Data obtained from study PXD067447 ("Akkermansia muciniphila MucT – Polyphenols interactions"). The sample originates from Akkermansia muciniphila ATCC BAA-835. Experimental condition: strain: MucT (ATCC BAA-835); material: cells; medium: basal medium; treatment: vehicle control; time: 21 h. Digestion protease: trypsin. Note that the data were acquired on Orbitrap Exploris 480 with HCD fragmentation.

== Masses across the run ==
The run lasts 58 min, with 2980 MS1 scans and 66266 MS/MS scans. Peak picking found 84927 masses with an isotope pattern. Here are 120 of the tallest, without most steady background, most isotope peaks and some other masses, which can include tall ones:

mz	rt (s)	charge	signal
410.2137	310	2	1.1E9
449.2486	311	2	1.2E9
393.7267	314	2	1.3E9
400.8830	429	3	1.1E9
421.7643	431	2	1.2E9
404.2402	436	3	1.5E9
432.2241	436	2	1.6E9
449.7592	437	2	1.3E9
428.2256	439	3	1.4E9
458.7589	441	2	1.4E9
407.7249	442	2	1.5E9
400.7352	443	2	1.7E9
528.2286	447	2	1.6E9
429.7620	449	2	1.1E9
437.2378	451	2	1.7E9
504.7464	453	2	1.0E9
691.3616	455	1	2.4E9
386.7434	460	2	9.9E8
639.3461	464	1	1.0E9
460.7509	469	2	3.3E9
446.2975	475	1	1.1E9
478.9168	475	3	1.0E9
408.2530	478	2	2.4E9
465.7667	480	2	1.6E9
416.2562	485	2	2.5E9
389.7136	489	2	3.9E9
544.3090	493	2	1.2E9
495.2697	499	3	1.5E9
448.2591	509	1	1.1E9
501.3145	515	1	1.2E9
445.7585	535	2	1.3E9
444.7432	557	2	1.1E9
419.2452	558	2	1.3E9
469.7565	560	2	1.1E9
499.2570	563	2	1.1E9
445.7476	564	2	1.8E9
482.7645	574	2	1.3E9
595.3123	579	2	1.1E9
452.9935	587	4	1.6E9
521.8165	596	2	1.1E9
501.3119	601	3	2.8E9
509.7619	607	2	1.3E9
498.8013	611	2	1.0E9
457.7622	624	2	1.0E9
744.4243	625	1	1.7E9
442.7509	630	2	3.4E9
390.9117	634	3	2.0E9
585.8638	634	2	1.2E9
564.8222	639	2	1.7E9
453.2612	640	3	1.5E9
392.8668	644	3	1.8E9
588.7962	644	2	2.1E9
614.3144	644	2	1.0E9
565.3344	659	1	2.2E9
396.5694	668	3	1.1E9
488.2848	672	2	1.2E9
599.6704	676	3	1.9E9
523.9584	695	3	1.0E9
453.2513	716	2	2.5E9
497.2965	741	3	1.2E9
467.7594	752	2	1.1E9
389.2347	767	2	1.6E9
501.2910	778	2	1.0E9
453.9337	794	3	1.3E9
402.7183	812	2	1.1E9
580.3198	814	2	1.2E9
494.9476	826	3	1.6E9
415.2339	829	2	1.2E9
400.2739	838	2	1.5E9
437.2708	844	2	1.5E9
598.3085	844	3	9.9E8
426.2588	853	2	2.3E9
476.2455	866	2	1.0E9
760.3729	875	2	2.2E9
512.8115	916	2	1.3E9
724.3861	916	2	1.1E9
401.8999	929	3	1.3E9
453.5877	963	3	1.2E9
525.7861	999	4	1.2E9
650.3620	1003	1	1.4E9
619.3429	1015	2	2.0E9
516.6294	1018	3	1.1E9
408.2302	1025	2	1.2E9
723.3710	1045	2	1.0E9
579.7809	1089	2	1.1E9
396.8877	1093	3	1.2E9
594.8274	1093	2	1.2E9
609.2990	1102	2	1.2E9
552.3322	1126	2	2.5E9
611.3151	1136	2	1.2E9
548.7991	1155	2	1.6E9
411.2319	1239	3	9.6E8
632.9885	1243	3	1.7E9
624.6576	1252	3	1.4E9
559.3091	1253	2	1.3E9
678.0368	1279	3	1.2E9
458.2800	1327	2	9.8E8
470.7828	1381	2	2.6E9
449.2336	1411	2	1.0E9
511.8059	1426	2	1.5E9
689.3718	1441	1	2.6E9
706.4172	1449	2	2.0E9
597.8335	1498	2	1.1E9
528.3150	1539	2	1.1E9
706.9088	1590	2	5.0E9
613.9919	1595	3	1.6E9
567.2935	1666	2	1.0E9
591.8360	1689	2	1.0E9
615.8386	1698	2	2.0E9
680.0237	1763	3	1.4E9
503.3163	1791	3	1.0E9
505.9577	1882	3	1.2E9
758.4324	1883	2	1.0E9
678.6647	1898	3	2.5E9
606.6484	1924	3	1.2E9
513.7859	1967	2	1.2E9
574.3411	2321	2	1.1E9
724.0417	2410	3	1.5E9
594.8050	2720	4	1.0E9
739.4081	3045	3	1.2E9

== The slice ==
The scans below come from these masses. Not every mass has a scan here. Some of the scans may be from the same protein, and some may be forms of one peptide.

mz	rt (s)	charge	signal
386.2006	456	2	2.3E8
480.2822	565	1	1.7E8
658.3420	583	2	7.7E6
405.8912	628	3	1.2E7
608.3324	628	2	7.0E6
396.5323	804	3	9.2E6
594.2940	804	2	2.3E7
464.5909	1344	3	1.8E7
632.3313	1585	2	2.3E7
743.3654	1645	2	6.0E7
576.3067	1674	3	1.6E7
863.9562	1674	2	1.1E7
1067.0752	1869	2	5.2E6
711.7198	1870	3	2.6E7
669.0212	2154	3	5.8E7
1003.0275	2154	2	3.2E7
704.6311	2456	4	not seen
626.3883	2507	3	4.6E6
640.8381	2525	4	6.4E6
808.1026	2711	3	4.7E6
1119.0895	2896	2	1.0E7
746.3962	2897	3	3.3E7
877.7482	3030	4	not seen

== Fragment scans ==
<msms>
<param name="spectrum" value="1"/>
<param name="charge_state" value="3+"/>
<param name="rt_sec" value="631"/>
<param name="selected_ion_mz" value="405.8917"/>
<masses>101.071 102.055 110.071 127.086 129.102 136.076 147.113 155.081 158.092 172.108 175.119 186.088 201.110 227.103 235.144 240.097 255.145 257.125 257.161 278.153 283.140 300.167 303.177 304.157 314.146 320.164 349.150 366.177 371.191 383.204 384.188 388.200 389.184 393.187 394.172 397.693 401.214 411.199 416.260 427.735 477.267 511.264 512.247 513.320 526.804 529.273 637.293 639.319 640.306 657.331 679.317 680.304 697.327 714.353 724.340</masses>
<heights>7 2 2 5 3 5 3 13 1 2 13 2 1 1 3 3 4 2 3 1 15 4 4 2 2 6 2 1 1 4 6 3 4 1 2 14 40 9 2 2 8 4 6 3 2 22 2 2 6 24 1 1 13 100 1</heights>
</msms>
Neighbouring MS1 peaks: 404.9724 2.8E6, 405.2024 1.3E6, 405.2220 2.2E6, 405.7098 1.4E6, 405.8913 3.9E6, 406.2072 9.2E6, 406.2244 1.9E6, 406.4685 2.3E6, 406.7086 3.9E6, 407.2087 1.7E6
Ranking:
  YVVLGHSERR 90%
Interpreted peaks: [(102.055, "immonium E"), (110.071, "immonium H"), (136.076, "immonium Y"), (158.092, "y(1)-NH3"), (175.119, "y(1)"), (235.144, "a(2)"), (371.191, "y(6) 2+"), (427.735, "y(7) 2+"), (477.267, "y(8) 2+"), (526.804, "y(9) 2+"), (724.340, "y(6)-NH3")]

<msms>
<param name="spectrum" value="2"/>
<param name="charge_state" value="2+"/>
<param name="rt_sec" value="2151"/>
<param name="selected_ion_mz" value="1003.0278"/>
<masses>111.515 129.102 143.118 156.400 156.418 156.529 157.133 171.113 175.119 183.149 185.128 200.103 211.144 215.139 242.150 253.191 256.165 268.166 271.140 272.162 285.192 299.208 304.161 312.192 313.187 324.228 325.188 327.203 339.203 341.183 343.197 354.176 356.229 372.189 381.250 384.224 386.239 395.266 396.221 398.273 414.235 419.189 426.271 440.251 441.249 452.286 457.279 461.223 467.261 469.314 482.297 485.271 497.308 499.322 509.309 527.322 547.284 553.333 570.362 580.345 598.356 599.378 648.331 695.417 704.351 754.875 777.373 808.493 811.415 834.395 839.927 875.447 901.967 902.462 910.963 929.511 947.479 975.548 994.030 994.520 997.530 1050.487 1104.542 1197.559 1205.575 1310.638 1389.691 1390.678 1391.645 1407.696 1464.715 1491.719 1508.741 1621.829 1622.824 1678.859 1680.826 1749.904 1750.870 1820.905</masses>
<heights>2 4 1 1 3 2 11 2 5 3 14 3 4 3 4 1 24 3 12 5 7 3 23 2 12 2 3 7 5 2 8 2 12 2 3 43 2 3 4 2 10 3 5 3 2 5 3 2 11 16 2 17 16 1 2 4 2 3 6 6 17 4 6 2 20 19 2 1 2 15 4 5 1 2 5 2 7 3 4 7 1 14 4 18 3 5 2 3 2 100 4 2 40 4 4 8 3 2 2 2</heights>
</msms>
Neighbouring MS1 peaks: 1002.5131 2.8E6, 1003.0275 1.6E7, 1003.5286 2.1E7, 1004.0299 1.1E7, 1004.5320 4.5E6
Ranking:
  AIAAGITPIFCIGETKDER 99%
Interpreted peaks: [(143.118, "internal-GI-CO"), (157.133, "a(2)"), (171.113, "internal-GI"), (175.119, "y(1)"), (183.149, "internal-PI-CO"), (185.128, "b(2)"), (200.103, "internal-AAG"), (211.144, "internal-PI"), (215.139, "internal-IT"), (242.150, "internal-AGI"), (256.165, "b(3)"), (272.162, "internal-GIT"), (299.208, "a(4)"), (304.161, "y(2)"), (312.192, "internal-ITP"), (313.187, "internal-IAAG"), (327.203, "b(4)"), (343.197, "internal-AGIT"), (356.229, "a(5)"), (384.224, "b(5)"), (419.189, "y(3)"), (461.223, "internal-PIFC"), (469.314, "a(6)"), (497.308, "b(6)"), (547.284, "y(4)"), (570.362, "a(7)"), (580.345, "b(7)-H2O"), (598.356, "b(7)"), (648.331, "y(5)"), (704.351, "y(12) 2+"), (754.875, "y(13) 2+"), (777.373, "y(6)"), (808.493, "b(9)"), (811.415, "y(14) 2+"), (834.395, "y(7)"), (839.927, "y(15) 2+"), (875.447, "y(16) 2+"), (901.967, "y(17)-H2O 2+"), (902.462, "y(17)-H2O 2+ M+1"), (910.963, "y(17) 2+"), (947.479, "y(8)"), (994.520, "p-NH3 2+"), (1050.487, "y(9)"), (1197.559, "y(10)"), (1310.638, "y(11)"), (1389.691, "y(12)-H2O"), (1390.678, "y(12)-NH3"), (1407.696, "y(12)"), (1491.719, "y(13)-NH3"), (1508.741, "y(13)"), (1621.829, "y(14)"), (1622.824, "y(14) M+1"), (1678.859, "y(15)"), (1820.905, "y(17)")]

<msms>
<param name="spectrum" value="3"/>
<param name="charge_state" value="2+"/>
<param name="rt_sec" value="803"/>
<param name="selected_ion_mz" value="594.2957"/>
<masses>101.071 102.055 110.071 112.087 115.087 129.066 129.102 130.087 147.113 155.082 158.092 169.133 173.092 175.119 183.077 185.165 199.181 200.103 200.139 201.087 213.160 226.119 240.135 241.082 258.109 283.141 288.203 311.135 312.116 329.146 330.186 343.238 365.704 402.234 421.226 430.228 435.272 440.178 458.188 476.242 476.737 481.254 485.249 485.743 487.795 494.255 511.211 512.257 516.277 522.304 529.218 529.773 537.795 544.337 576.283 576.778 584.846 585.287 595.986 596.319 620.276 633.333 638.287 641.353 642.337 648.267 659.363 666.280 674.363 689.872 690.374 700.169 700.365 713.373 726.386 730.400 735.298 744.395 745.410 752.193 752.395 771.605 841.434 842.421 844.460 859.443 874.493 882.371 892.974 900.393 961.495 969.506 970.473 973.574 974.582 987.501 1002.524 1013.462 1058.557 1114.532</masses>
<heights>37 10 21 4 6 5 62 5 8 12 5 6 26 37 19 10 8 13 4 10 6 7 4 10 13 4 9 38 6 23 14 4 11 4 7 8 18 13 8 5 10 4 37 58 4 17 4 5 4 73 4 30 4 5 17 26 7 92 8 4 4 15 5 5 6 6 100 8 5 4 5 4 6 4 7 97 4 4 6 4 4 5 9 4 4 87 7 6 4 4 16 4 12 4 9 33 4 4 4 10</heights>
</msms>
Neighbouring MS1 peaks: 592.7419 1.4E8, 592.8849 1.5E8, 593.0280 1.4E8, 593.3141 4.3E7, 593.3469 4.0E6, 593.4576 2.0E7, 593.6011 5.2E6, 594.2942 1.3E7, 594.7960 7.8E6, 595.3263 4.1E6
Ranking:
  EAQEAHSFIR 99%
Interpreted peaks: [(101.071, "immonium Q"), (102.055, "a(1)"), (110.071, "immonium H"), (112.087, "immonium R-NH3"), (158.092, "y(1)-NH3"), (173.092, "a(2)"), (175.119, "y(1)"), (183.077, "b(2)-H2O"), (200.103, "internal-AQ"), (201.087, "b(2)"), (258.109, "internal-QE"), (288.203, "y(2)"), (311.135, "b(3)-H2O"), (312.116, "b(3)-NH3"), (329.146, "b(3)"), (330.186, "y(5) 2+"), (365.704, "y(6) 2+"), (430.228, "y(7) 2+"), (435.272, "y(3)"), (440.178, "b(4)-H2O"), (458.188, "b(4)"), (485.249, "y(8)-H2O 2+"), (485.743, "y(8)-NH3 2+"), (494.255, "y(8) 2+"), (511.211, "b(5)-H2O"), (522.304, "y(4)"), (529.773, "y(9) 2+"), (585.287, "p-H2O 2+"), (638.287, "a(6)"), (641.353, "y(5)-H2O"), (642.337, "y(5)-NH3"), (659.363, "y(5)"), (666.280, "b(6)"), (713.373, "y(6)-NH3"), (730.400, "y(6)"), (841.434, "y(7)-H2O"), (842.421, "y(7)-NH3"), (859.443, "y(7)"), (882.371, "b(8)-H2O"), (900.393, "b(8)"), (970.473, "y(8)-NH3"), (987.501, "y(8)"), (1013.462, "b(9)")]

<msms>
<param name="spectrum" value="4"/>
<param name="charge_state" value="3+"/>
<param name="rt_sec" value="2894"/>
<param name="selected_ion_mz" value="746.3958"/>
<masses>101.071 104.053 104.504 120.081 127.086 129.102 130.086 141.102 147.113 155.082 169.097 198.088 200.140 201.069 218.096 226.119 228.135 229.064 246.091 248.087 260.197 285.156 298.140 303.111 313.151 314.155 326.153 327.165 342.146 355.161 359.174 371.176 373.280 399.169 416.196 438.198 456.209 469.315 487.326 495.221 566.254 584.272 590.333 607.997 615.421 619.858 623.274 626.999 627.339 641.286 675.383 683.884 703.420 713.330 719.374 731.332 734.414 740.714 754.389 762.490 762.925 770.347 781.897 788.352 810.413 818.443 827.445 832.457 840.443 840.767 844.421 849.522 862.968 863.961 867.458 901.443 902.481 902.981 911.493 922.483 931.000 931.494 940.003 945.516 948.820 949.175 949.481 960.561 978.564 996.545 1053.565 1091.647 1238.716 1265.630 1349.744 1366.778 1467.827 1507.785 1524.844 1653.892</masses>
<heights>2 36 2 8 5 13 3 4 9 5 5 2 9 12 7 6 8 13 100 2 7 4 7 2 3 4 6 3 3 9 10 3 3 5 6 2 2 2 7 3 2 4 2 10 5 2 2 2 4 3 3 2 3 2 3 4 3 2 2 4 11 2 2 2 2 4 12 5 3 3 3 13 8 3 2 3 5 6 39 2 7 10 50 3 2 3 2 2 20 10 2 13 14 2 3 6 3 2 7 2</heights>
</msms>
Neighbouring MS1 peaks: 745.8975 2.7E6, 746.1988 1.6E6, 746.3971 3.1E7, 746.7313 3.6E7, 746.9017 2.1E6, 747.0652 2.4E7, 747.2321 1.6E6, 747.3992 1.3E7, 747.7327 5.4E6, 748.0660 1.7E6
Ranking:
  MNIGPAEGTQFIESFKNLIK 99%
Interpreted peaks: [(101.071, "immonium Q"), (104.053, "immonium M"), (120.081, "immonium F"), (127.086, "internal-GP-CO"), (129.102, "y(1)-H2O"), (130.086, "y(1)-NH3"), (141.102, "internal-PA-CO"), (147.113, "y(1)"), (155.082, "internal-GP"), (169.097, "internal-PA"), (200.140, "internal-NI-CO"), (218.096, "a(2)"), (226.119, "internal-GPA"), (228.135, "internal-NI"), (229.064, "b(2)-NH3"), (246.091, "b(2)"), (260.197, "y(2)"), (285.156, "internal-NIG"), (298.140, "internal-PAE"), (342.146, "b(3)-NH3"), (355.161, "internal-GPAE"), (359.174, "b(3)"), (373.280, "y(3)"), (399.169, "b(4)-NH3"), (416.196, "b(4)"), (456.209, "internal-PAEGT"), (469.315, "y(4)-H2O"), (487.326, "y(4)"), (584.272, "internal-PAEGTQ"), (615.421, "y(5)"), (619.858, "y(10) 2+"), (675.383, "y(11)-NH3 2+"), (683.884, "y(11) 2+"), (713.330, "b(7)"), (734.414, "y(12) 2+"), (740.714, "p-NH3 3+"), (762.490, "y(6)"), (762.925, "y(13) 2+"), (770.347, "b(8)"), (818.443, "y(14)-H2O 2+"), (827.445, "y(14) 2+"), (849.522, "y(7)"), (862.968, "y(15) 2+"), (902.481, "y(16)-H2O 2+"), (902.981, "y(16)-NH3 2+"), (911.493, "y(16) 2+"), (931.000, "y(17)-H2O 2+"), (931.494, "y(17)-NH3 2+"), (940.003, "y(17) 2+"), (960.561, "y(8)-H2O"), (978.564, "y(8)"), (996.545, "y(18) 2+"), (1053.565, "y(19) 2+"), (1091.647, "y(9)"), (1238.716, "y(10)"), (1349.744, "y(11)-NH3"), (1366.778, "y(11)"), (1467.827, "y(12)"), (1524.844, "y(13)"), (1653.892, "y(14)")]

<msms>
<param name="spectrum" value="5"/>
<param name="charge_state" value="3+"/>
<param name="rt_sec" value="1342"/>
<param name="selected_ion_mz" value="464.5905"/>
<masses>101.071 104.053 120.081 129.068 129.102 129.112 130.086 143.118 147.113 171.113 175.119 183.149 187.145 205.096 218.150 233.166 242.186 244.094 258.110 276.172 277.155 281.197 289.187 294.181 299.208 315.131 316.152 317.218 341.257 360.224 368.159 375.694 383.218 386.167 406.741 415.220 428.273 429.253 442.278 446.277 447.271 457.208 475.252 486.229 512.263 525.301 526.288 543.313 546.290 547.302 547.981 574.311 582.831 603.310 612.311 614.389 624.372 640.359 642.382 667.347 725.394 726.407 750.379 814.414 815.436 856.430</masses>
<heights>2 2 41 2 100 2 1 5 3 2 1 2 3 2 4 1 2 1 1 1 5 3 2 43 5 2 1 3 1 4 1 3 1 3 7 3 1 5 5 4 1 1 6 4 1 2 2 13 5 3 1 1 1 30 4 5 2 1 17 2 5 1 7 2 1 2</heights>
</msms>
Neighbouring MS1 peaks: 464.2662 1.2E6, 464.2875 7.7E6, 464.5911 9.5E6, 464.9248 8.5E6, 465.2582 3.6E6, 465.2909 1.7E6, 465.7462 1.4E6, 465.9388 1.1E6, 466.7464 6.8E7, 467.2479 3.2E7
Ranking:
  KVISDVFGADAAAK 99%
Interpreted peaks: [(120.081, "immonium F"), (129.102, "y(1)-H2O"), (130.086, "y(1)-NH3"), (147.113, "y(1)"), (218.150, "y(2)"), (244.094, "internal-GAD"), (258.110, "internal-ADA"), (289.187, "y(3)"), (315.131, "internal-GADA"), (316.152, "internal-ISD"), (341.257, "b(3)"), (360.224, "y(4)"), (375.694, "y(8) 2+"), (415.220, "internal-VISD"), (475.252, "y(5)"), (525.301, "b(5)-H2O"), (526.288, "b(5)-NH3"), (543.313, "b(5)"), (546.290, "y(6)"), (603.310, "y(7)"), (614.389, "a(6)"), (624.372, "b(6)-H2O"), (642.382, "b(6)"), (750.379, "y(8)")]

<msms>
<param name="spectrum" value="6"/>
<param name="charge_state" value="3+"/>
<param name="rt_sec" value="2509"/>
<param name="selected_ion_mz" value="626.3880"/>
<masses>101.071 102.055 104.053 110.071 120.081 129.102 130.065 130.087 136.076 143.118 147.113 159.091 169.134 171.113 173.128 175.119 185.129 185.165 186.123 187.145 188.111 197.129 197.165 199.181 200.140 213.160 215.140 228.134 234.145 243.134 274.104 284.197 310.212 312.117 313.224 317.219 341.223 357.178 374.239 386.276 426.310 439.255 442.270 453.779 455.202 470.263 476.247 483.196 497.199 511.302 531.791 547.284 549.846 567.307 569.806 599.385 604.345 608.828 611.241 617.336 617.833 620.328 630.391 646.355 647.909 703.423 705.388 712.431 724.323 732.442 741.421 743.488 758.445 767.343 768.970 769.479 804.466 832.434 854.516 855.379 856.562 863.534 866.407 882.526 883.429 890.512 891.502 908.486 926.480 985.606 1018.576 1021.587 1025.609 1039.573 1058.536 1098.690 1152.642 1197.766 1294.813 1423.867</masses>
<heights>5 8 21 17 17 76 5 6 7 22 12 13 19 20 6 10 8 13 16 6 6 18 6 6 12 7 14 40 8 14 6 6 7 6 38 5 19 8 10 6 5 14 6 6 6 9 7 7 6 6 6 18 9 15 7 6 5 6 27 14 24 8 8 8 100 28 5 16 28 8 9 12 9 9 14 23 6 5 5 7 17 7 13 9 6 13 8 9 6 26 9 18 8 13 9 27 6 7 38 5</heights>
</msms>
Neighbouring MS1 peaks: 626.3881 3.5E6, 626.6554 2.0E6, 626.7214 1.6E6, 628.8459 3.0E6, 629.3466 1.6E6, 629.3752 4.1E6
Ranking:
  LGGILEPVLEIQLKGGLK 75%
  LGGILEPVLEIQIKGGLK 20%
Interpreted peaks for the leading candidate: [(101.071, "immonium Q"), (102.055, "immonium E"), (129.102, "y(1)-H2O"), (130.087, "y(1)-NH3"), (143.118, "a(2)"), (147.113, "y(1)"), (171.113, "b(2)"), (200.140, "a(3)"), (228.134, "b(3)"), (284.197, "internal-GIL"), (310.212, "internal-PVL"), (313.224, "a(4)"), (317.219, "y(3)"), (341.223, "b(4)"), (374.239, "y(4)"), (439.255, "internal-LEPV"), (549.846, "y(10) 2+"), (599.385, "y(11) 2+"), (647.909, "y(12) 2+"), (703.423, "y(13)-H2O 2+"), (712.431, "y(13) 2+"), (743.488, "y(7)"), (768.970, "y(14) 2+"), (856.562, "y(8)"), (882.526, "y(17) 2+"), (985.606, "y(9)"), (1021.587, "b(10)"), (1098.690, "y(10)"), (1197.766, "y(11)"), (1294.813, "y(12)"), (1423.867, "y(13)")]

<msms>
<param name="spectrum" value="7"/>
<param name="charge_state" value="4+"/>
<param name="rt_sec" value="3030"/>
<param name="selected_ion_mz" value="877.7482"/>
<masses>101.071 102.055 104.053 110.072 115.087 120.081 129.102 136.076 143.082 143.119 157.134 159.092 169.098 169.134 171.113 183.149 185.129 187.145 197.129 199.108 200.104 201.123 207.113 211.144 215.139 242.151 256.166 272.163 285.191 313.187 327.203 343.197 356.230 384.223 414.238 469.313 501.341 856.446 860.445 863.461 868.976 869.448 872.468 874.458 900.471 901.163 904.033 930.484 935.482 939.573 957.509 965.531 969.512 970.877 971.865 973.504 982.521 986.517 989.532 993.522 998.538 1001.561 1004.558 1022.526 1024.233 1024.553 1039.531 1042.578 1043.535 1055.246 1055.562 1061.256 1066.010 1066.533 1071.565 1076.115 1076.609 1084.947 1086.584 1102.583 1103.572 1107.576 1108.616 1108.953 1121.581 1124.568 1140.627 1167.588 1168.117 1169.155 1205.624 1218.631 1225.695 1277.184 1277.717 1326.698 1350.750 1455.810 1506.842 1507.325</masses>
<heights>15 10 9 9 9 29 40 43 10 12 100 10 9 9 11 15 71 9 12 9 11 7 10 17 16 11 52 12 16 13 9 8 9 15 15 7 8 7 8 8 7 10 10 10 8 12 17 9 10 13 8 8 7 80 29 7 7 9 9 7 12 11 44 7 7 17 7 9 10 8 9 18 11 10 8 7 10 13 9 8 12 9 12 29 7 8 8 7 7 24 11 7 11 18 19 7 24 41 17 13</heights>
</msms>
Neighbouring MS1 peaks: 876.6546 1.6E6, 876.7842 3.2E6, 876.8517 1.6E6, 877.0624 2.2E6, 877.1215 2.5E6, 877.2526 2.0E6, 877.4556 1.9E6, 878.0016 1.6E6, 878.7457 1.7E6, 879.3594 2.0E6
Against scan 2, this peptide measures about 1502.92 Da heavier. Shared peaks include that scan's b(2), b(3), b(4) and b(5). Shifted by that mass, divided by the ion's charge: scan 2's y(12) 2+ to 1455.810 (y(26) 2+ here).
Ranking:
  AIAAGITPIFCIGETKDERLGGILEPVLEIQLK 75%
  AIAAGITPIFCIGETKDERLGGILEPVLEIQIK 20%
Interpreted peaks for the leading candidate: [(101.071, "immonium Q"), (102.055, "immonium E"), (115.087, "internal-AA-CO"), (120.081, "immonium F"), (129.102, "y(1)-H2O"), (143.082, "internal-AA"), (143.119, "internal-GI-CO"), (157.134, "a(2)"), (169.134, "internal-PV-CO"), (171.113, "internal-GI"), (183.149, "internal-PI-CO"), (185.129, "b(2)"), (187.145, "internal-IT-CO"), (197.129, "internal-PV"), (199.108, "internal-TP"), (200.104, "internal-AAG"), (211.144, "internal-PI"), (215.139, "internal-IT"), (242.151, "internal-IQ"), (256.166, "b(3)"), (272.163, "internal-GIT"), (313.187, "internal-IAAG"), (327.203, "b(4)"), (343.197, "internal-AGIT"), (356.230, "a(5)"), (384.223, "b(5)"), (501.341, "y(4)"), (904.033, "y(16) 2+"), (939.573, "y(8)"), (970.877, "y(26) 3+"), (1004.558, "y(27) 3+"), (1061.256, "y(29) 3+"), (1076.115, "y(19) 2+"), (1076.609, "y(19) 2+ M+1"), (1084.947, "y(30) 3+"), (1107.576, "b(22) 2+"), (1108.616, "y(31) 3+"), (1108.953, "y(31) 3+ M+1"), (1140.627, "y(20) 2+"), (1169.155, "y(21) 2+"), (1225.695, "y(22) 2+"), (1277.184, "y(23) 2+"), (1350.750, "y(24) 2+"), (1455.810, "y(26) 2+")]

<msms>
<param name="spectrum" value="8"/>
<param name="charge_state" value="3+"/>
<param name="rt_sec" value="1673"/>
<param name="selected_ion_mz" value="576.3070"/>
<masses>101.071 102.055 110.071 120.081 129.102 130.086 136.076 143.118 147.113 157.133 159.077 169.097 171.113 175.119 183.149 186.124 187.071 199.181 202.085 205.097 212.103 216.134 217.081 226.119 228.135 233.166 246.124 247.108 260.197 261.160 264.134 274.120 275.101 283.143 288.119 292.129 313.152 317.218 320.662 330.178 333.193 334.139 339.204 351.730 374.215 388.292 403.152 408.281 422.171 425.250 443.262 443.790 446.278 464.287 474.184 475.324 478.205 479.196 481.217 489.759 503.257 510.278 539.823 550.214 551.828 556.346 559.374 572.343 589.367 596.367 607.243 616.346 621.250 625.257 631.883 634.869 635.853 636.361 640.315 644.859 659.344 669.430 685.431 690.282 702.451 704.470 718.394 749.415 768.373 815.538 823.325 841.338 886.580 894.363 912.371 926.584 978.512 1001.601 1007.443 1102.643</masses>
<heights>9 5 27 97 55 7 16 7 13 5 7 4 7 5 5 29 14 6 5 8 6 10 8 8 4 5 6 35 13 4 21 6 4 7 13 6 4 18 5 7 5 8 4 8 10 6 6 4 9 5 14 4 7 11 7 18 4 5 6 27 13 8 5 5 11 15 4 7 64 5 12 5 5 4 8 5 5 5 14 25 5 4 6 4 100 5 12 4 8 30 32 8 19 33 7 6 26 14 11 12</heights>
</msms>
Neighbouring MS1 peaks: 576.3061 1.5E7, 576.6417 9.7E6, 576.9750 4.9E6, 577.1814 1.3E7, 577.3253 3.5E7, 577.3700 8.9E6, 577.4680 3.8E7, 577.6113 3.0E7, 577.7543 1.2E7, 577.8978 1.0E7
Ranking:
  QYFGETDAIINSKIK 99%
Interpreted peaks: [(101.071, "a(1)"), (102.055, "immonium E"), (120.081, "immonium F"), (129.102, "y(1)-H2O"), (130.086, "y(1)-NH3"), (136.076, "immonium Y"), (147.113, "y(1)"), (159.077, "internal-GE-CO"), (187.071, "internal-GE"), (205.097, "internal-FG"), (216.134, "internal-SK"), (217.081, "internal-TD"), (228.135, "internal-IN"), (260.197, "y(2)"), (264.134, "a(2)"), (274.120, "b(2)-H2O"), (275.101, "b(2)-NH3"), (288.119, "internal-GET"), (292.129, "b(2)"), (330.178, "internal-NSK"), (334.139, "internal-FGE"), (351.730, "y(6) 2+"), (388.292, "y(3)"), (422.171, "b(3)-NH3"), (443.262, "internal-INSK"), (443.790, "y(8) 2+"), (475.324, "y(4)"), (478.205, "b(4)-H2O"), (479.196, "b(4)-NH3"), (551.828, "y(10) 2+"), (572.343, "y(5)-NH3"), (589.367, "y(5)"), (616.346, "y(11) 2+"), (625.257, "b(5)"), (635.853, "y(12)-H2O 2+"), (644.859, "y(12) 2+"), (685.431, "y(6)-NH3"), (702.451, "y(6)"), (718.394, "y(13) 2+"), (815.538, "y(7)"), (823.325, "b(7)-H2O"), (841.338, "b(7)"), (886.580, "y(8)"), (894.363, "b(8)-H2O"), (912.371, "b(8)"), (1001.601, "y(9)"), (1007.443, "b(9)-H2O"), (1102.643, "y(10)")]

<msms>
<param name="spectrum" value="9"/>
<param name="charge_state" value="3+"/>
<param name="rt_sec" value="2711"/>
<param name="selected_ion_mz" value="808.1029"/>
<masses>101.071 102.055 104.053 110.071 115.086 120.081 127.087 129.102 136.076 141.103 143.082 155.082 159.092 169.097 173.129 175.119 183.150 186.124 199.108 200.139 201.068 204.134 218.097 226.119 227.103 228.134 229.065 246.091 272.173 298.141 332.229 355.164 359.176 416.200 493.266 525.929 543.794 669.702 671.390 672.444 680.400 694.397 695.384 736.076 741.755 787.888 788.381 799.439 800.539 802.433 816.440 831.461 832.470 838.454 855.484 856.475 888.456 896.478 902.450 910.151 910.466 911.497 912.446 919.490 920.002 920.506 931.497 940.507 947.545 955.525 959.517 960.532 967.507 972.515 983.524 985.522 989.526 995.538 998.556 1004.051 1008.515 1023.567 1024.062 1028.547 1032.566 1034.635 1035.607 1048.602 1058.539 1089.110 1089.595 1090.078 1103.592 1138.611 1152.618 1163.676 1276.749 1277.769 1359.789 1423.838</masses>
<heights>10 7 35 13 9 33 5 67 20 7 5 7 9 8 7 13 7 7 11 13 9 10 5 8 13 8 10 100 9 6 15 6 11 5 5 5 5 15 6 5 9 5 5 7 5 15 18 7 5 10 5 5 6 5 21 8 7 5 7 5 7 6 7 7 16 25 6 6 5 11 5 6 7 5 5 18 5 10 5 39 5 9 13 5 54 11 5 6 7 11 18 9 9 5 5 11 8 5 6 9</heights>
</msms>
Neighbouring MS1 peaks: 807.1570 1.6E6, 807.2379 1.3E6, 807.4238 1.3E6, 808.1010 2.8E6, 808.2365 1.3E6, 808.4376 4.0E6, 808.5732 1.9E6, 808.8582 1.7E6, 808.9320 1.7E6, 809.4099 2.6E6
Relative to scan 4, the neutral mass is about 185.12 Da heavier. Recurring here: scan 4's b(2), b(3) and b(4). Shifted by that mass: that scan's y(1) to 332.229 (y(3) here), y(4) to 672.444 (y(6) here), y(5) to 800.539 (y(7) here), y(7) to 1034.635 (y(9) here), y(8) to 1163.676 (y(10) here).
Ranking:
  MNIGPAEGTQFIESFKNLIKGK 99%
Interpreted peaks: [(101.071, "immonium Q"), (102.055, "immonium E"), (104.053, "immonium M"), (120.081, "immonium F"), (127.087, "internal-GP-CO"), (129.102, "y(1)-H2O"), (141.103, "internal-PA-CO"), (155.082, "internal-GP"), (169.097, "internal-PA"), (186.124, "y(2)-H2O"), (200.139, "internal-NI-CO"), (204.134, "y(2)"), (218.097, "a(2)"), (226.119, "internal-GPA"), (228.134, "internal-NI"), (229.065, "b(2)-NH3"), (246.091, "b(2)"), (298.141, "internal-PAE"), (332.229, "y(3)"), (355.164, "internal-GPAE"), (359.176, "b(3)"), (416.200, "b(4)"), (672.444, "y(6)"), (800.539, "y(7)"), (802.433, "p-NH3 3+"), (855.484, "y(15) 2+"), (911.497, "y(16)-NH3 2+"), (920.002, "y(16) 2+"), (920.506, "y(16) 2+ M+1"), (955.525, "y(17) 2+"), (995.538, "y(18)-NH3 2+"), (1004.051, "y(18) 2+"), (1023.567, "y(19)-H2O 2+"), (1024.062, "y(19)-NH3 2+"), (1032.566, "y(19) 2+"), (1034.635, "y(9)"), (1089.110, "y(20) 2+"), (1138.611, "b(21) 2+"), (1163.676, "y(10)"), (1276.749, "y(11)"), (1423.838, "y(12)")]

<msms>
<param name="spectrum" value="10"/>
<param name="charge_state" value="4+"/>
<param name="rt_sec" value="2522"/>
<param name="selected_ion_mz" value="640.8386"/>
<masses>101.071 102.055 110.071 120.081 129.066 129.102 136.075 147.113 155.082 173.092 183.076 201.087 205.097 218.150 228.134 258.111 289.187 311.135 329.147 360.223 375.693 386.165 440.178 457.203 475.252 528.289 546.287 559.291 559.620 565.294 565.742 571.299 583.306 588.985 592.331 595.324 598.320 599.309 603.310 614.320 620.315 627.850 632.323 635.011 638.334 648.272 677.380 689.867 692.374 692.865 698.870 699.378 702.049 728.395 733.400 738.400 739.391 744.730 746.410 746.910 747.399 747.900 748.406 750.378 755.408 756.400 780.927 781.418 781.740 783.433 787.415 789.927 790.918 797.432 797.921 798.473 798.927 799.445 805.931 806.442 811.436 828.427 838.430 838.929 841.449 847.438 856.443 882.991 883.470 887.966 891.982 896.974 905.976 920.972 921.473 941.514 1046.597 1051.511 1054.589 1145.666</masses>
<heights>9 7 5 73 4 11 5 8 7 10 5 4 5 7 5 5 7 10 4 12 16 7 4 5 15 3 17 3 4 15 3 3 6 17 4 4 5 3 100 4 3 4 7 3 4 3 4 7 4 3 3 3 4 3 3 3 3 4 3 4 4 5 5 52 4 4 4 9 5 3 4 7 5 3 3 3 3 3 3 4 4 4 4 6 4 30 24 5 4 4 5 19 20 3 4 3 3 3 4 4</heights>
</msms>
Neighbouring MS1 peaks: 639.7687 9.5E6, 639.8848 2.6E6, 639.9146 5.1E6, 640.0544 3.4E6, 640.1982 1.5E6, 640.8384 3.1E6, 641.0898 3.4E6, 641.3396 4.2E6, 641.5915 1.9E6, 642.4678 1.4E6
Compared with scan 5, the neutral mass is about 1168.58 Da heavier. The peaks in common include that scan's y(2), y(3), y(4), y(5), y(6), y(7), y(8) and y(8) 2+.
Ranking:
  EAQEAHSFIRKVISDVFGADAAAK 99%
Interpreted peaks: [(101.071, "immonium Q"), (102.055, "a(1)"), (110.071, "immonium H"), (120.081, "immonium F"), (129.066, "internal-GA"), (129.102, "y(1)-H2O"), (147.113, "y(1)"), (173.092, "a(2)"), (183.076, "b(2)-H2O"), (201.087, "b(2)"), (205.097, "internal-FG"), (218.150, "y(2)"), (258.111, "internal-QE"), (289.187, "y(3)"), (311.135, "b(3)-H2O"), (329.147, "b(3)"), (360.223, "y(4)"), (375.693, "y(8) 2+"), (440.178, "b(4)-H2O"), (475.252, "y(5)"), (546.287, "y(6)"), (571.299, "b(15) 3+"), (603.310, "y(7)"), (648.272, "b(6)-H2O"), (689.867, "b(12)-H2O 2+"), (698.870, "b(12) 2+"), (744.730, "y(21) 3+"), (746.410, "b(13)-H2O 2+"), (746.910, "b(13)-H2O 2+ M+1"), (750.378, "y(8)"), (755.408, "b(13) 2+"), (787.415, "y(22) 3+"), (789.927, "b(14)-H2O 2+"), (798.927, "b(14) 2+"), (847.438, "b(15)-H2O 2+"), (856.443, "b(15) 2+"), (896.974, "b(16)-H2O 2+"), (905.976, "b(16) 2+"), (1051.511, "y(11)")]

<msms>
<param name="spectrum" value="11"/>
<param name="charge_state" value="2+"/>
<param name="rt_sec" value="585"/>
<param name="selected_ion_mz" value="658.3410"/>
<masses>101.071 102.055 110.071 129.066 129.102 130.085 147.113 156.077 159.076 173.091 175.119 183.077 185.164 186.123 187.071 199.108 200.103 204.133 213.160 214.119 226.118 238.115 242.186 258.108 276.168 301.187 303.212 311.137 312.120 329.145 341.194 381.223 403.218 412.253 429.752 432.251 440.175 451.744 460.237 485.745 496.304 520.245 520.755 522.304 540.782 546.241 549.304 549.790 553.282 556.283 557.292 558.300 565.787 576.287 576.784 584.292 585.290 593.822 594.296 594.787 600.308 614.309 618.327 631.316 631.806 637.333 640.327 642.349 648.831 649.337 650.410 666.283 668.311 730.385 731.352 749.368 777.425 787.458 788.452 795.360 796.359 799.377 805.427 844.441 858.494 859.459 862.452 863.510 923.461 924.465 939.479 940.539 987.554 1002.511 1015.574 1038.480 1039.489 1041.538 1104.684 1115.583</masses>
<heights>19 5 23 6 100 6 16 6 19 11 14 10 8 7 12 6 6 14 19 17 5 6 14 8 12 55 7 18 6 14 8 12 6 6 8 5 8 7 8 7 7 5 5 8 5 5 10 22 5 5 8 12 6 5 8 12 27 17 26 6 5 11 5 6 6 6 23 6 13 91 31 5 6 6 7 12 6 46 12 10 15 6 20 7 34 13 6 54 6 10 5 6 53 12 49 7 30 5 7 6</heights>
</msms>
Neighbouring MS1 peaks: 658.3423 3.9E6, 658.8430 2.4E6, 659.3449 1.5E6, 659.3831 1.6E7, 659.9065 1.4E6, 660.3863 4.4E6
Relative to scan 3, the neutral mass is about 128.09 Da heavier. The peaks in common include scan 3's b(3) and b(6). Shifted by that mass, divided by the ion's charge: scan 3's y(1) to 303.212 (y(2) here), y(4) to 650.410 (y(5) here), y(5) to 787.458 (y(6) here), y(6) to 858.494 (y(7) here), y(6) 2+ to 429.752 (y(7) 2+ here).
Ranking:
  EAQEAHSFIRK 99%
Interpreted peaks: [(101.071, "immonium Q"), (102.055, "a(1)"), (110.071, "immonium H"), (129.102, "y(1)-H2O"), (130.085, "y(1)-NH3"), (147.113, "y(1)"), (173.091, "a(2)"), (183.077, "b(2)-H2O"), (303.212, "y(2)"), (311.137, "b(3)-H2O"), (312.120, "b(3)-NH3"), (329.145, "b(3)"), (429.752, "y(7) 2+"), (440.175, "b(4)-H2O"), (549.304, "y(9)-H2O 2+"), (549.790, "y(9)-NH3 2+"), (558.300, "y(9) 2+"), (576.287, "b(10)-H2O 2+"), (576.784, "b(10)-NH3 2+"), (585.290, "b(10) 2+"), (593.822, "y(10) 2+"), (649.337, "p-H2O 2+"), (650.410, "y(5)"), (666.283, "b(6)"), (787.458, "y(6)"), (858.494, "y(7)"), (1115.583, "y(9)")]

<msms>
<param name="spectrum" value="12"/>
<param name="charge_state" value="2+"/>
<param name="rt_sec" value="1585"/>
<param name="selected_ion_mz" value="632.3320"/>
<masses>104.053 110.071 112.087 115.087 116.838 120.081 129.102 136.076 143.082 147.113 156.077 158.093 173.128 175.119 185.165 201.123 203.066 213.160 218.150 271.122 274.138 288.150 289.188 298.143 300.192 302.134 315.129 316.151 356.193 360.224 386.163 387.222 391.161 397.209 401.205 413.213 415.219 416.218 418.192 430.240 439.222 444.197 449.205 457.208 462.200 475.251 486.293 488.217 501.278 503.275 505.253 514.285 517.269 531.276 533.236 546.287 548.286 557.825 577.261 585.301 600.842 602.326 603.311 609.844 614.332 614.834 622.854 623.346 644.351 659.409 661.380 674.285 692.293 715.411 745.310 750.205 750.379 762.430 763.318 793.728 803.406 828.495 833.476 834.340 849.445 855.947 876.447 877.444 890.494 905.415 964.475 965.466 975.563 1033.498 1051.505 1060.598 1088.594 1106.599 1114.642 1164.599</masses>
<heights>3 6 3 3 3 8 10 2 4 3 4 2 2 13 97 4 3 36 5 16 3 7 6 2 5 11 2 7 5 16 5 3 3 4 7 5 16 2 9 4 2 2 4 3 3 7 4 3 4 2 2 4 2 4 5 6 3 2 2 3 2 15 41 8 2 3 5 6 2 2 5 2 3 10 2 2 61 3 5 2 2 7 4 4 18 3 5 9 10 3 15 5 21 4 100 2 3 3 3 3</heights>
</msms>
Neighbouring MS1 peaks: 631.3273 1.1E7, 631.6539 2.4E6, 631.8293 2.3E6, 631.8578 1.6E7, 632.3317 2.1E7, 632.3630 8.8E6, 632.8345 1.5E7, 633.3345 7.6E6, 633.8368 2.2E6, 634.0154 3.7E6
Against scan 5, the neutral mass is about 128.10 Da lighter. The peaks in common include scan 5's y(1), y(2), y(3), y(4), y(5), y(6), y(7) and y(8). Moved by the same mass: that scan's b(3) to 213.160 (b(2) here), b(5) to 415.219 (b(4) here), b(6) to 514.285 (b(5) here).
Ranking:
  VISDVFGADAAAK 99%
Interpreted peaks: [(115.087, "internal-AA-CO"), (120.081, "immonium F"), (129.102, "y(1)-H2O"), (143.082, "internal-AA"), (147.113, "y(1)"), (185.165, "a(2)"), (201.123, "y(2)-NH3"), (203.066, "internal-SD"), (213.160, "b(2)"), (218.150, "y(2)"), (289.188, "y(3)"), (300.192, "b(3)"), (302.134, "internal-SDV"), (315.129, "internal-GADA"), (316.151, "internal-ISD"), (360.224, "y(4)"), (387.222, "a(4)"), (391.161, "internal-FGAD"), (397.209, "b(4)-H2O"), (415.219, "b(4)"), (416.218, "y(9)-H2O 2+"), (449.205, "internal-SDVF"), (475.251, "y(5)"), (486.293, "a(5)"), (514.285, "b(5)"), (546.287, "y(6)"), (585.301, "y(7)-H2O"), (603.311, "y(7)"), (750.379, "y(8)"), (849.445, "y(9)"), (964.475, "y(10)"), (1033.498, "y(11)-H2O"), (1051.505, "y(11)"), (1164.599, "y(12)")]
Probable second peptide in the scan: MRFLITAGPTR/2 at m/z 631.86, with y(1) 175.119, b(2) 288.150, y(4) 430.240, y(5) 501.278, y(6) 602.326, y(7) 715.411, b(6) 762.430, y(8) 828.495, b(7) 833.476, b(8) 890.494, y(9) 975.563, b(10) 1088.594

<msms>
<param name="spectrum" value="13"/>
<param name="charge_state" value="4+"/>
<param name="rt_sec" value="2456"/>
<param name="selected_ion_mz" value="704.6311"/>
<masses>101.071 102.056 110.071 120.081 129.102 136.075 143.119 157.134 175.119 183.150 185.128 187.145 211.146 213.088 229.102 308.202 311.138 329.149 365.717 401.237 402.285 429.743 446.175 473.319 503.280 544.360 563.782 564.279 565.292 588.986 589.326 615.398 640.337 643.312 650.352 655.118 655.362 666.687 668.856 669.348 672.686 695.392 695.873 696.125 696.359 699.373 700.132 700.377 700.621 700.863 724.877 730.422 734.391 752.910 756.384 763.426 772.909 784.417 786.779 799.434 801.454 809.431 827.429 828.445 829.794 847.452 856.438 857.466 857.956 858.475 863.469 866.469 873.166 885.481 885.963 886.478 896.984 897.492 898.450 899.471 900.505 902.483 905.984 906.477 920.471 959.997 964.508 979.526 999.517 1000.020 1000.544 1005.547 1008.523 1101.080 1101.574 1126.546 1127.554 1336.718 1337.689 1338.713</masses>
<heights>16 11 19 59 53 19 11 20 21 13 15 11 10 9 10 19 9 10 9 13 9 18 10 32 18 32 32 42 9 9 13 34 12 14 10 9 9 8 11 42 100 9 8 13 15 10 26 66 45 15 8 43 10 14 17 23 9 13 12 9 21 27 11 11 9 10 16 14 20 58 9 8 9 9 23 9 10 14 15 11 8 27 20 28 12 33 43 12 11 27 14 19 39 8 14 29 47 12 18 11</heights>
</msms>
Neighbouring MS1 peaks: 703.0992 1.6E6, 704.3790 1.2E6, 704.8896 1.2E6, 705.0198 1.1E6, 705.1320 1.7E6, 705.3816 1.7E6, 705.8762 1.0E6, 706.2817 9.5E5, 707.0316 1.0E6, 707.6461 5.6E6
Against scan 10, this peptide measures about 255.17 Da heavier. Shared peaks include that scan's b(3), b(15) 2+ and b(16) 2+. Shifted by that mass: that scan's y(1) to 402.285 (y(3) here), y(2) to 473.319 (y(4) here), y(3) to 544.360 (y(5) here), y(4) to 615.398 (y(6) here), y(5) to 730.422 (y(7) here).
Ranking:
  EAQEAHSFIRKVISDVFGADAAAKVR 90%
Interpreted peaks: [(101.071, "immonium Q"), (102.056, "a(1)"), (110.071, "immonium H"), (120.081, "immonium F"), (175.119, "y(1)"), (308.202, "y(6) 2+"), (311.138, "b(3)-H2O"), (329.149, "b(3)"), (365.717, "y(7) 2+"), (401.237, "y(8) 2+"), (402.285, "y(3)"), (429.743, "y(9) 2+"), (473.319, "y(4)"), (503.280, "y(10) 2+"), (544.360, "y(5)"), (615.398, "y(6)"), (640.337, "b(11)-H2O 2+"), (700.132, "p-H2O 4+"), (700.377, "p-NH3 4+"), (700.621, "p-NH3 4+ M+1"), (730.422, "y(7)"), (784.417, "y(8)-NH3"), (786.779, "y(22) 3+"), (801.454, "y(8)"), (829.794, "y(23) 3+"), (847.452, "b(15)-H2O 2+"), (856.438, "b(15) 2+"), (858.475, "y(9)"), (896.984, "b(16)-H2O 2+"), (897.492, "b(16)-H2O 2+ M+1"), (905.984, "b(16) 2+"), (979.526, "b(17) 2+"), (999.517, "b(18)-NH3 2+"), (1005.547, "y(10)"), (1101.080, "b(20) 2+"), (1101.574, "b(20) 2+ M+1"), (1127.554, "b(21)-H2O 2+")]

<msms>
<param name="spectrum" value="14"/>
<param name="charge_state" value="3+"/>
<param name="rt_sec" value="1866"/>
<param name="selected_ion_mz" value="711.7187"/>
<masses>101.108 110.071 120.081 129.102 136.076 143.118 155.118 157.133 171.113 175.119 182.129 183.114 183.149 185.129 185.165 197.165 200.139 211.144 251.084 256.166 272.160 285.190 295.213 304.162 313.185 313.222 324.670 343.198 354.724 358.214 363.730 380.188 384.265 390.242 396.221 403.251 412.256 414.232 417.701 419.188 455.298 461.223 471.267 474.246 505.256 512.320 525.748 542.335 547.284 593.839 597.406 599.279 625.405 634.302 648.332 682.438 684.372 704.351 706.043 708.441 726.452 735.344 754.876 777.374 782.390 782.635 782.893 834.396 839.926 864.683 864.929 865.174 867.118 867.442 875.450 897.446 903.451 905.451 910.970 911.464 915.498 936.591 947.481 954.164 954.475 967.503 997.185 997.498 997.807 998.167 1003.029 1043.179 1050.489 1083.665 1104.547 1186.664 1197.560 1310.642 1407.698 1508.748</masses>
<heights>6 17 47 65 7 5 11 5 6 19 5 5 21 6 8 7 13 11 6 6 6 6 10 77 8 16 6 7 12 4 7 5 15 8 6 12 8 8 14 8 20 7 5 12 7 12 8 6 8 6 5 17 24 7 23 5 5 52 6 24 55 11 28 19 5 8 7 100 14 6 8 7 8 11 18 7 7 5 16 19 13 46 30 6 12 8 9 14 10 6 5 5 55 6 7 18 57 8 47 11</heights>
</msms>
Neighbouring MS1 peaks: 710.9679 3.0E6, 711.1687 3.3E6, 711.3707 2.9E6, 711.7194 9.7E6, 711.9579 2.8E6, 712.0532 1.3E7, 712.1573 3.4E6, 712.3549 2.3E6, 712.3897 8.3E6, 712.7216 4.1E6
Against scan 2, the neutral mass is about 128.09 Da heavier. Shared peaks include that scan's y(11), y(12), y(12) 2+, y(13), y(13) 2+, y(15) 2+, y(16) 2+ and y(17) 2+. Moved by the same mass: scan 2's b(2) to 313.222 (b(3) here), b(3) to 384.265 (b(4) here), b(4) to 455.298 (b(5) here), b(5) to 512.320 (b(6) here), b(6) to 625.405 (b(7) here).
Ranking:
  KAIAAGITPIFCIGETKDER 99%
Interpreted peaks: [(101.108, "a(1)"), (120.081, "immonium F"), (143.118, "internal-GI-CO"), (157.133, "internal-AI-CO"), (171.113, "internal-GI"), (175.119, "y(1)"), (182.129, "b(2)-H2O"), (183.114, "b(2)-NH3"), (183.149, "internal-PI-CO"), (185.129, "internal-AI"), (200.139, "b(2)"), (211.144, "internal-PI"), (251.084, "internal-FC"), (256.166, "internal-AIA"), (272.160, "internal-GIT"), (295.213, "b(3)-H2O"), (304.162, "y(2)"), (313.185, "internal-IAAG"), (313.222, "b(3)"), (324.670, "y(5) 2+"), (343.198, "internal-AGIT"), (354.724, "b(8)-H2O 2+"), (358.214, "internal-PIF"), (363.730, "b(8) 2+"), (380.188, "y(6)-H2O 2+"), (384.265, "b(4)"), (403.251, "b(9)-H2O 2+"), (412.256, "b(9) 2+"), (417.701, "y(7) 2+"), (419.188, "y(3)"), (455.298, "b(5)"), (461.223, "internal-PIFC"), (474.246, "y(8) 2+"), (512.320, "b(6)"), (525.748, "y(9) 2+"), (542.335, "b(11) 2+"), (547.284, "y(4)"), (593.839, "b(12) 2+"), (597.406, "a(7)"), (599.279, "y(10) 2+"), (625.405, "b(7)"), (648.332, "y(5)"), (704.351, "y(12) 2+"), (706.043, "p-NH3 3+"), (708.441, "b(8)-H2O"), (726.452, "b(8)"), (754.876, "y(13) 2+"), (777.374, "y(6)"), (834.396, "y(7)"), (839.926, "y(15) 2+"), (875.450, "y(16) 2+"), (910.970, "y(17) 2+"), (911.464, "y(17) 2+ M+1"), (915.498, "b(18) 2+"), (936.591, "b(10)"), (947.481, "y(8)"), (967.503, "y(18) 2+"), (1003.029, "y(19) 2+"), (1050.489, "y(9)"), (1083.665, "b(11)"), (1186.664, "b(12)"), (1197.560, "y(10)"), (1310.642, "y(11)"), (1407.698, "y(12)"), (1508.748, "y(13)")]

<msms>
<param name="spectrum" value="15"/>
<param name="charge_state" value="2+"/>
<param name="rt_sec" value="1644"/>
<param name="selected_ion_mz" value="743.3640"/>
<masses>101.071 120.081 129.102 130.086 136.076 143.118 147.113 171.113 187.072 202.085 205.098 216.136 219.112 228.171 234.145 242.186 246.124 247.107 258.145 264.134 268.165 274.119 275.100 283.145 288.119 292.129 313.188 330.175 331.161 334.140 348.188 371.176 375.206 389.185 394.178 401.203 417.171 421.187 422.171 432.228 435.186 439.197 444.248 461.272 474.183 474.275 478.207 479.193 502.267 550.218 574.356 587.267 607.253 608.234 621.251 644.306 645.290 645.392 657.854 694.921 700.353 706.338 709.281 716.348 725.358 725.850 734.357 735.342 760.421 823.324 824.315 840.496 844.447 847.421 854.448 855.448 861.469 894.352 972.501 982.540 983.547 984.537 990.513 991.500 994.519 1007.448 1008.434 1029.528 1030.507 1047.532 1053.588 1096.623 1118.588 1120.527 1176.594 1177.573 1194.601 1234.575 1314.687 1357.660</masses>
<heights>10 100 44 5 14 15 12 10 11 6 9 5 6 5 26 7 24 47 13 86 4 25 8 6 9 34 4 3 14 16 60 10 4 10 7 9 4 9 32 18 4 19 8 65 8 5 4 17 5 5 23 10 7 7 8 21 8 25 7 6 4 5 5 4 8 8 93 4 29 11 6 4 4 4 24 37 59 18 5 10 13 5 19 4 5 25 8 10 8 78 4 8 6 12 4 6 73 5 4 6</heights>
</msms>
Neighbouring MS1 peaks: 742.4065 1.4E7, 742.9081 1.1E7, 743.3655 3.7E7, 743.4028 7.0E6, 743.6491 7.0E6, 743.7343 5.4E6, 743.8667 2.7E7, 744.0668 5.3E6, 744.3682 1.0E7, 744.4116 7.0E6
Compared with scan 8, the neutral mass is about 241.19 Da lighter. Recurring here: that scan's b(2) and y(1). Shifted by that mass: that scan's y(4) to 234.145 (y(2) here), y(5) to 348.188 (y(3) here), y(6) to 461.272 (y(4) here), y(7) to 574.356 (y(5) here), y(8) to 645.392 (y(6) here).
Ranking:
  QYFGETDAIINSK 99%
Interpreted peaks: [(101.071, "a(1)"), (120.081, "immonium F"), (129.102, "y(1)-H2O"), (130.086, "y(1)-NH3"), (136.076, "immonium Y"), (147.113, "y(1)"), (187.072, "internal-GE"), (205.098, "internal-FG"), (216.136, "y(2)-H2O"), (234.145, "y(2)"), (264.134, "a(2)"), (274.119, "b(2)-H2O"), (275.100, "b(2)-NH3"), (288.119, "internal-GET"), (292.129, "b(2)"), (330.175, "y(3)-H2O"), (331.161, "y(3)-NH3"), (334.140, "internal-FGE"), (348.188, "y(3)"), (401.203, "internal-TDAI"), (421.187, "b(3)-H2O"), (422.171, "b(3)-NH3"), (435.186, "internal-FGET"), (439.197, "b(3)"), (444.248, "y(4)-NH3"), (461.272, "y(4)"), (478.207, "b(4)-H2O"), (479.193, "b(4)-NH3"), (574.356, "y(5)"), (607.253, "b(5)-H2O"), (608.234, "b(5)-NH3"), (645.392, "y(6)"), (709.281, "b(6)-NH3"), (734.357, "p-H2O 2+"), (760.421, "y(7)"), (823.324, "b(7)-H2O"), (824.315, "b(7)-NH3"), (844.447, "y(8)-NH3"), (861.469, "y(8)"), (972.501, "y(9)-H2O"), (990.513, "y(9)"), (1007.448, "b(9)-H2O"), (1008.434, "b(9)-NH3"), (1029.528, "y(10)-H2O"), (1030.507, "y(10)-NH3"), (1047.532, "y(10)"), (1120.527, "b(10)-H2O"), (1176.594, "y(11)-H2O"), (1177.573, "y(11)-NH3"), (1194.601, "y(11)"), (1234.575, "b(11)-H2O"), (1357.660, "y(12)")]
Probable second peptide in the scan: GISMLKPIPDGPMK/2 at m/z 742.41, with b(2) 171.113, b(3) 258.145, y(3) 375.206, b(4) 389.185, y(4) 432.228, b(5) 502.267, y(6) 644.306, b(8) 840.496, y(8) 854.448, y(9) 982.540

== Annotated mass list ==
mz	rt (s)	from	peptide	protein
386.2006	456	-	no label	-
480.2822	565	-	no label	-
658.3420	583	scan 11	EAQEAHSFIRK	tpiA
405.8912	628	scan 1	YVVLGHSERR	tpiA
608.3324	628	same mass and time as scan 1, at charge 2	YVVLGHSERR	tpiA
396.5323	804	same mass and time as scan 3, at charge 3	EAQEAHSFIR	tpiA
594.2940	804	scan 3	EAQEAHSFIR	tpiA
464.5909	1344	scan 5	KVISDVFGADAAAK	tpiA
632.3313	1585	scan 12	VISDVFGADAAAK	tpiA
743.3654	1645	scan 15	QYFGETDAIINSK	tpiA
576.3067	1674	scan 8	QYFGETDAIINSKIK	tpiA
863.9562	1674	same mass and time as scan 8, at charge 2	QYFGETDAIINSKIK	tpiA
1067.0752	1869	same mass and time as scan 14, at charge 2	KAIAAGITPIFCIGETKDER	tpiA
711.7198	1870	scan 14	KAIAAGITPIFCIGETKDER	tpiA
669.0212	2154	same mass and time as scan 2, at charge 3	AIAAGITPIFCIGETKDER	tpiA
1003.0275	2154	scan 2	AIAAGITPIFCIGETKDER	tpiA
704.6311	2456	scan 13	EAQEAHSFIRKVISDVFGADAAAKVR	tpiA
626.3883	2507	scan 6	LGGILEPVLEIQLKGGLK (I or L uncertain)	tpiA
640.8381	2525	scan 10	EAQEAHSFIRKVISDVFGADAAAK	tpiA
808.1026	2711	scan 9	MNIGPAEGTQFIESFKNLIKGK	tpiA
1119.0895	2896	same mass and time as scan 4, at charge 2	MNIGPAEGTQFIESFKNLIK	tpiA
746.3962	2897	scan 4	MNIGPAEGTQFIESFKNLIK	tpiA
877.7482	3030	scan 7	AIAAGITPIFCIGETKDERLGGILEPVLEIQLK (I or L uncertain)	tpiA

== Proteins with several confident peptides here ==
- Scans 1, 2, 3, 4, 5, 6, 7, 8, 9, 10, 11, 12, 13, 14 and 15: 15 peptides of Triosephosphate isomerase (tpiA, B2UP29). These scans cover residues 13-34, 93-155 and 185-210 of its 254 residues.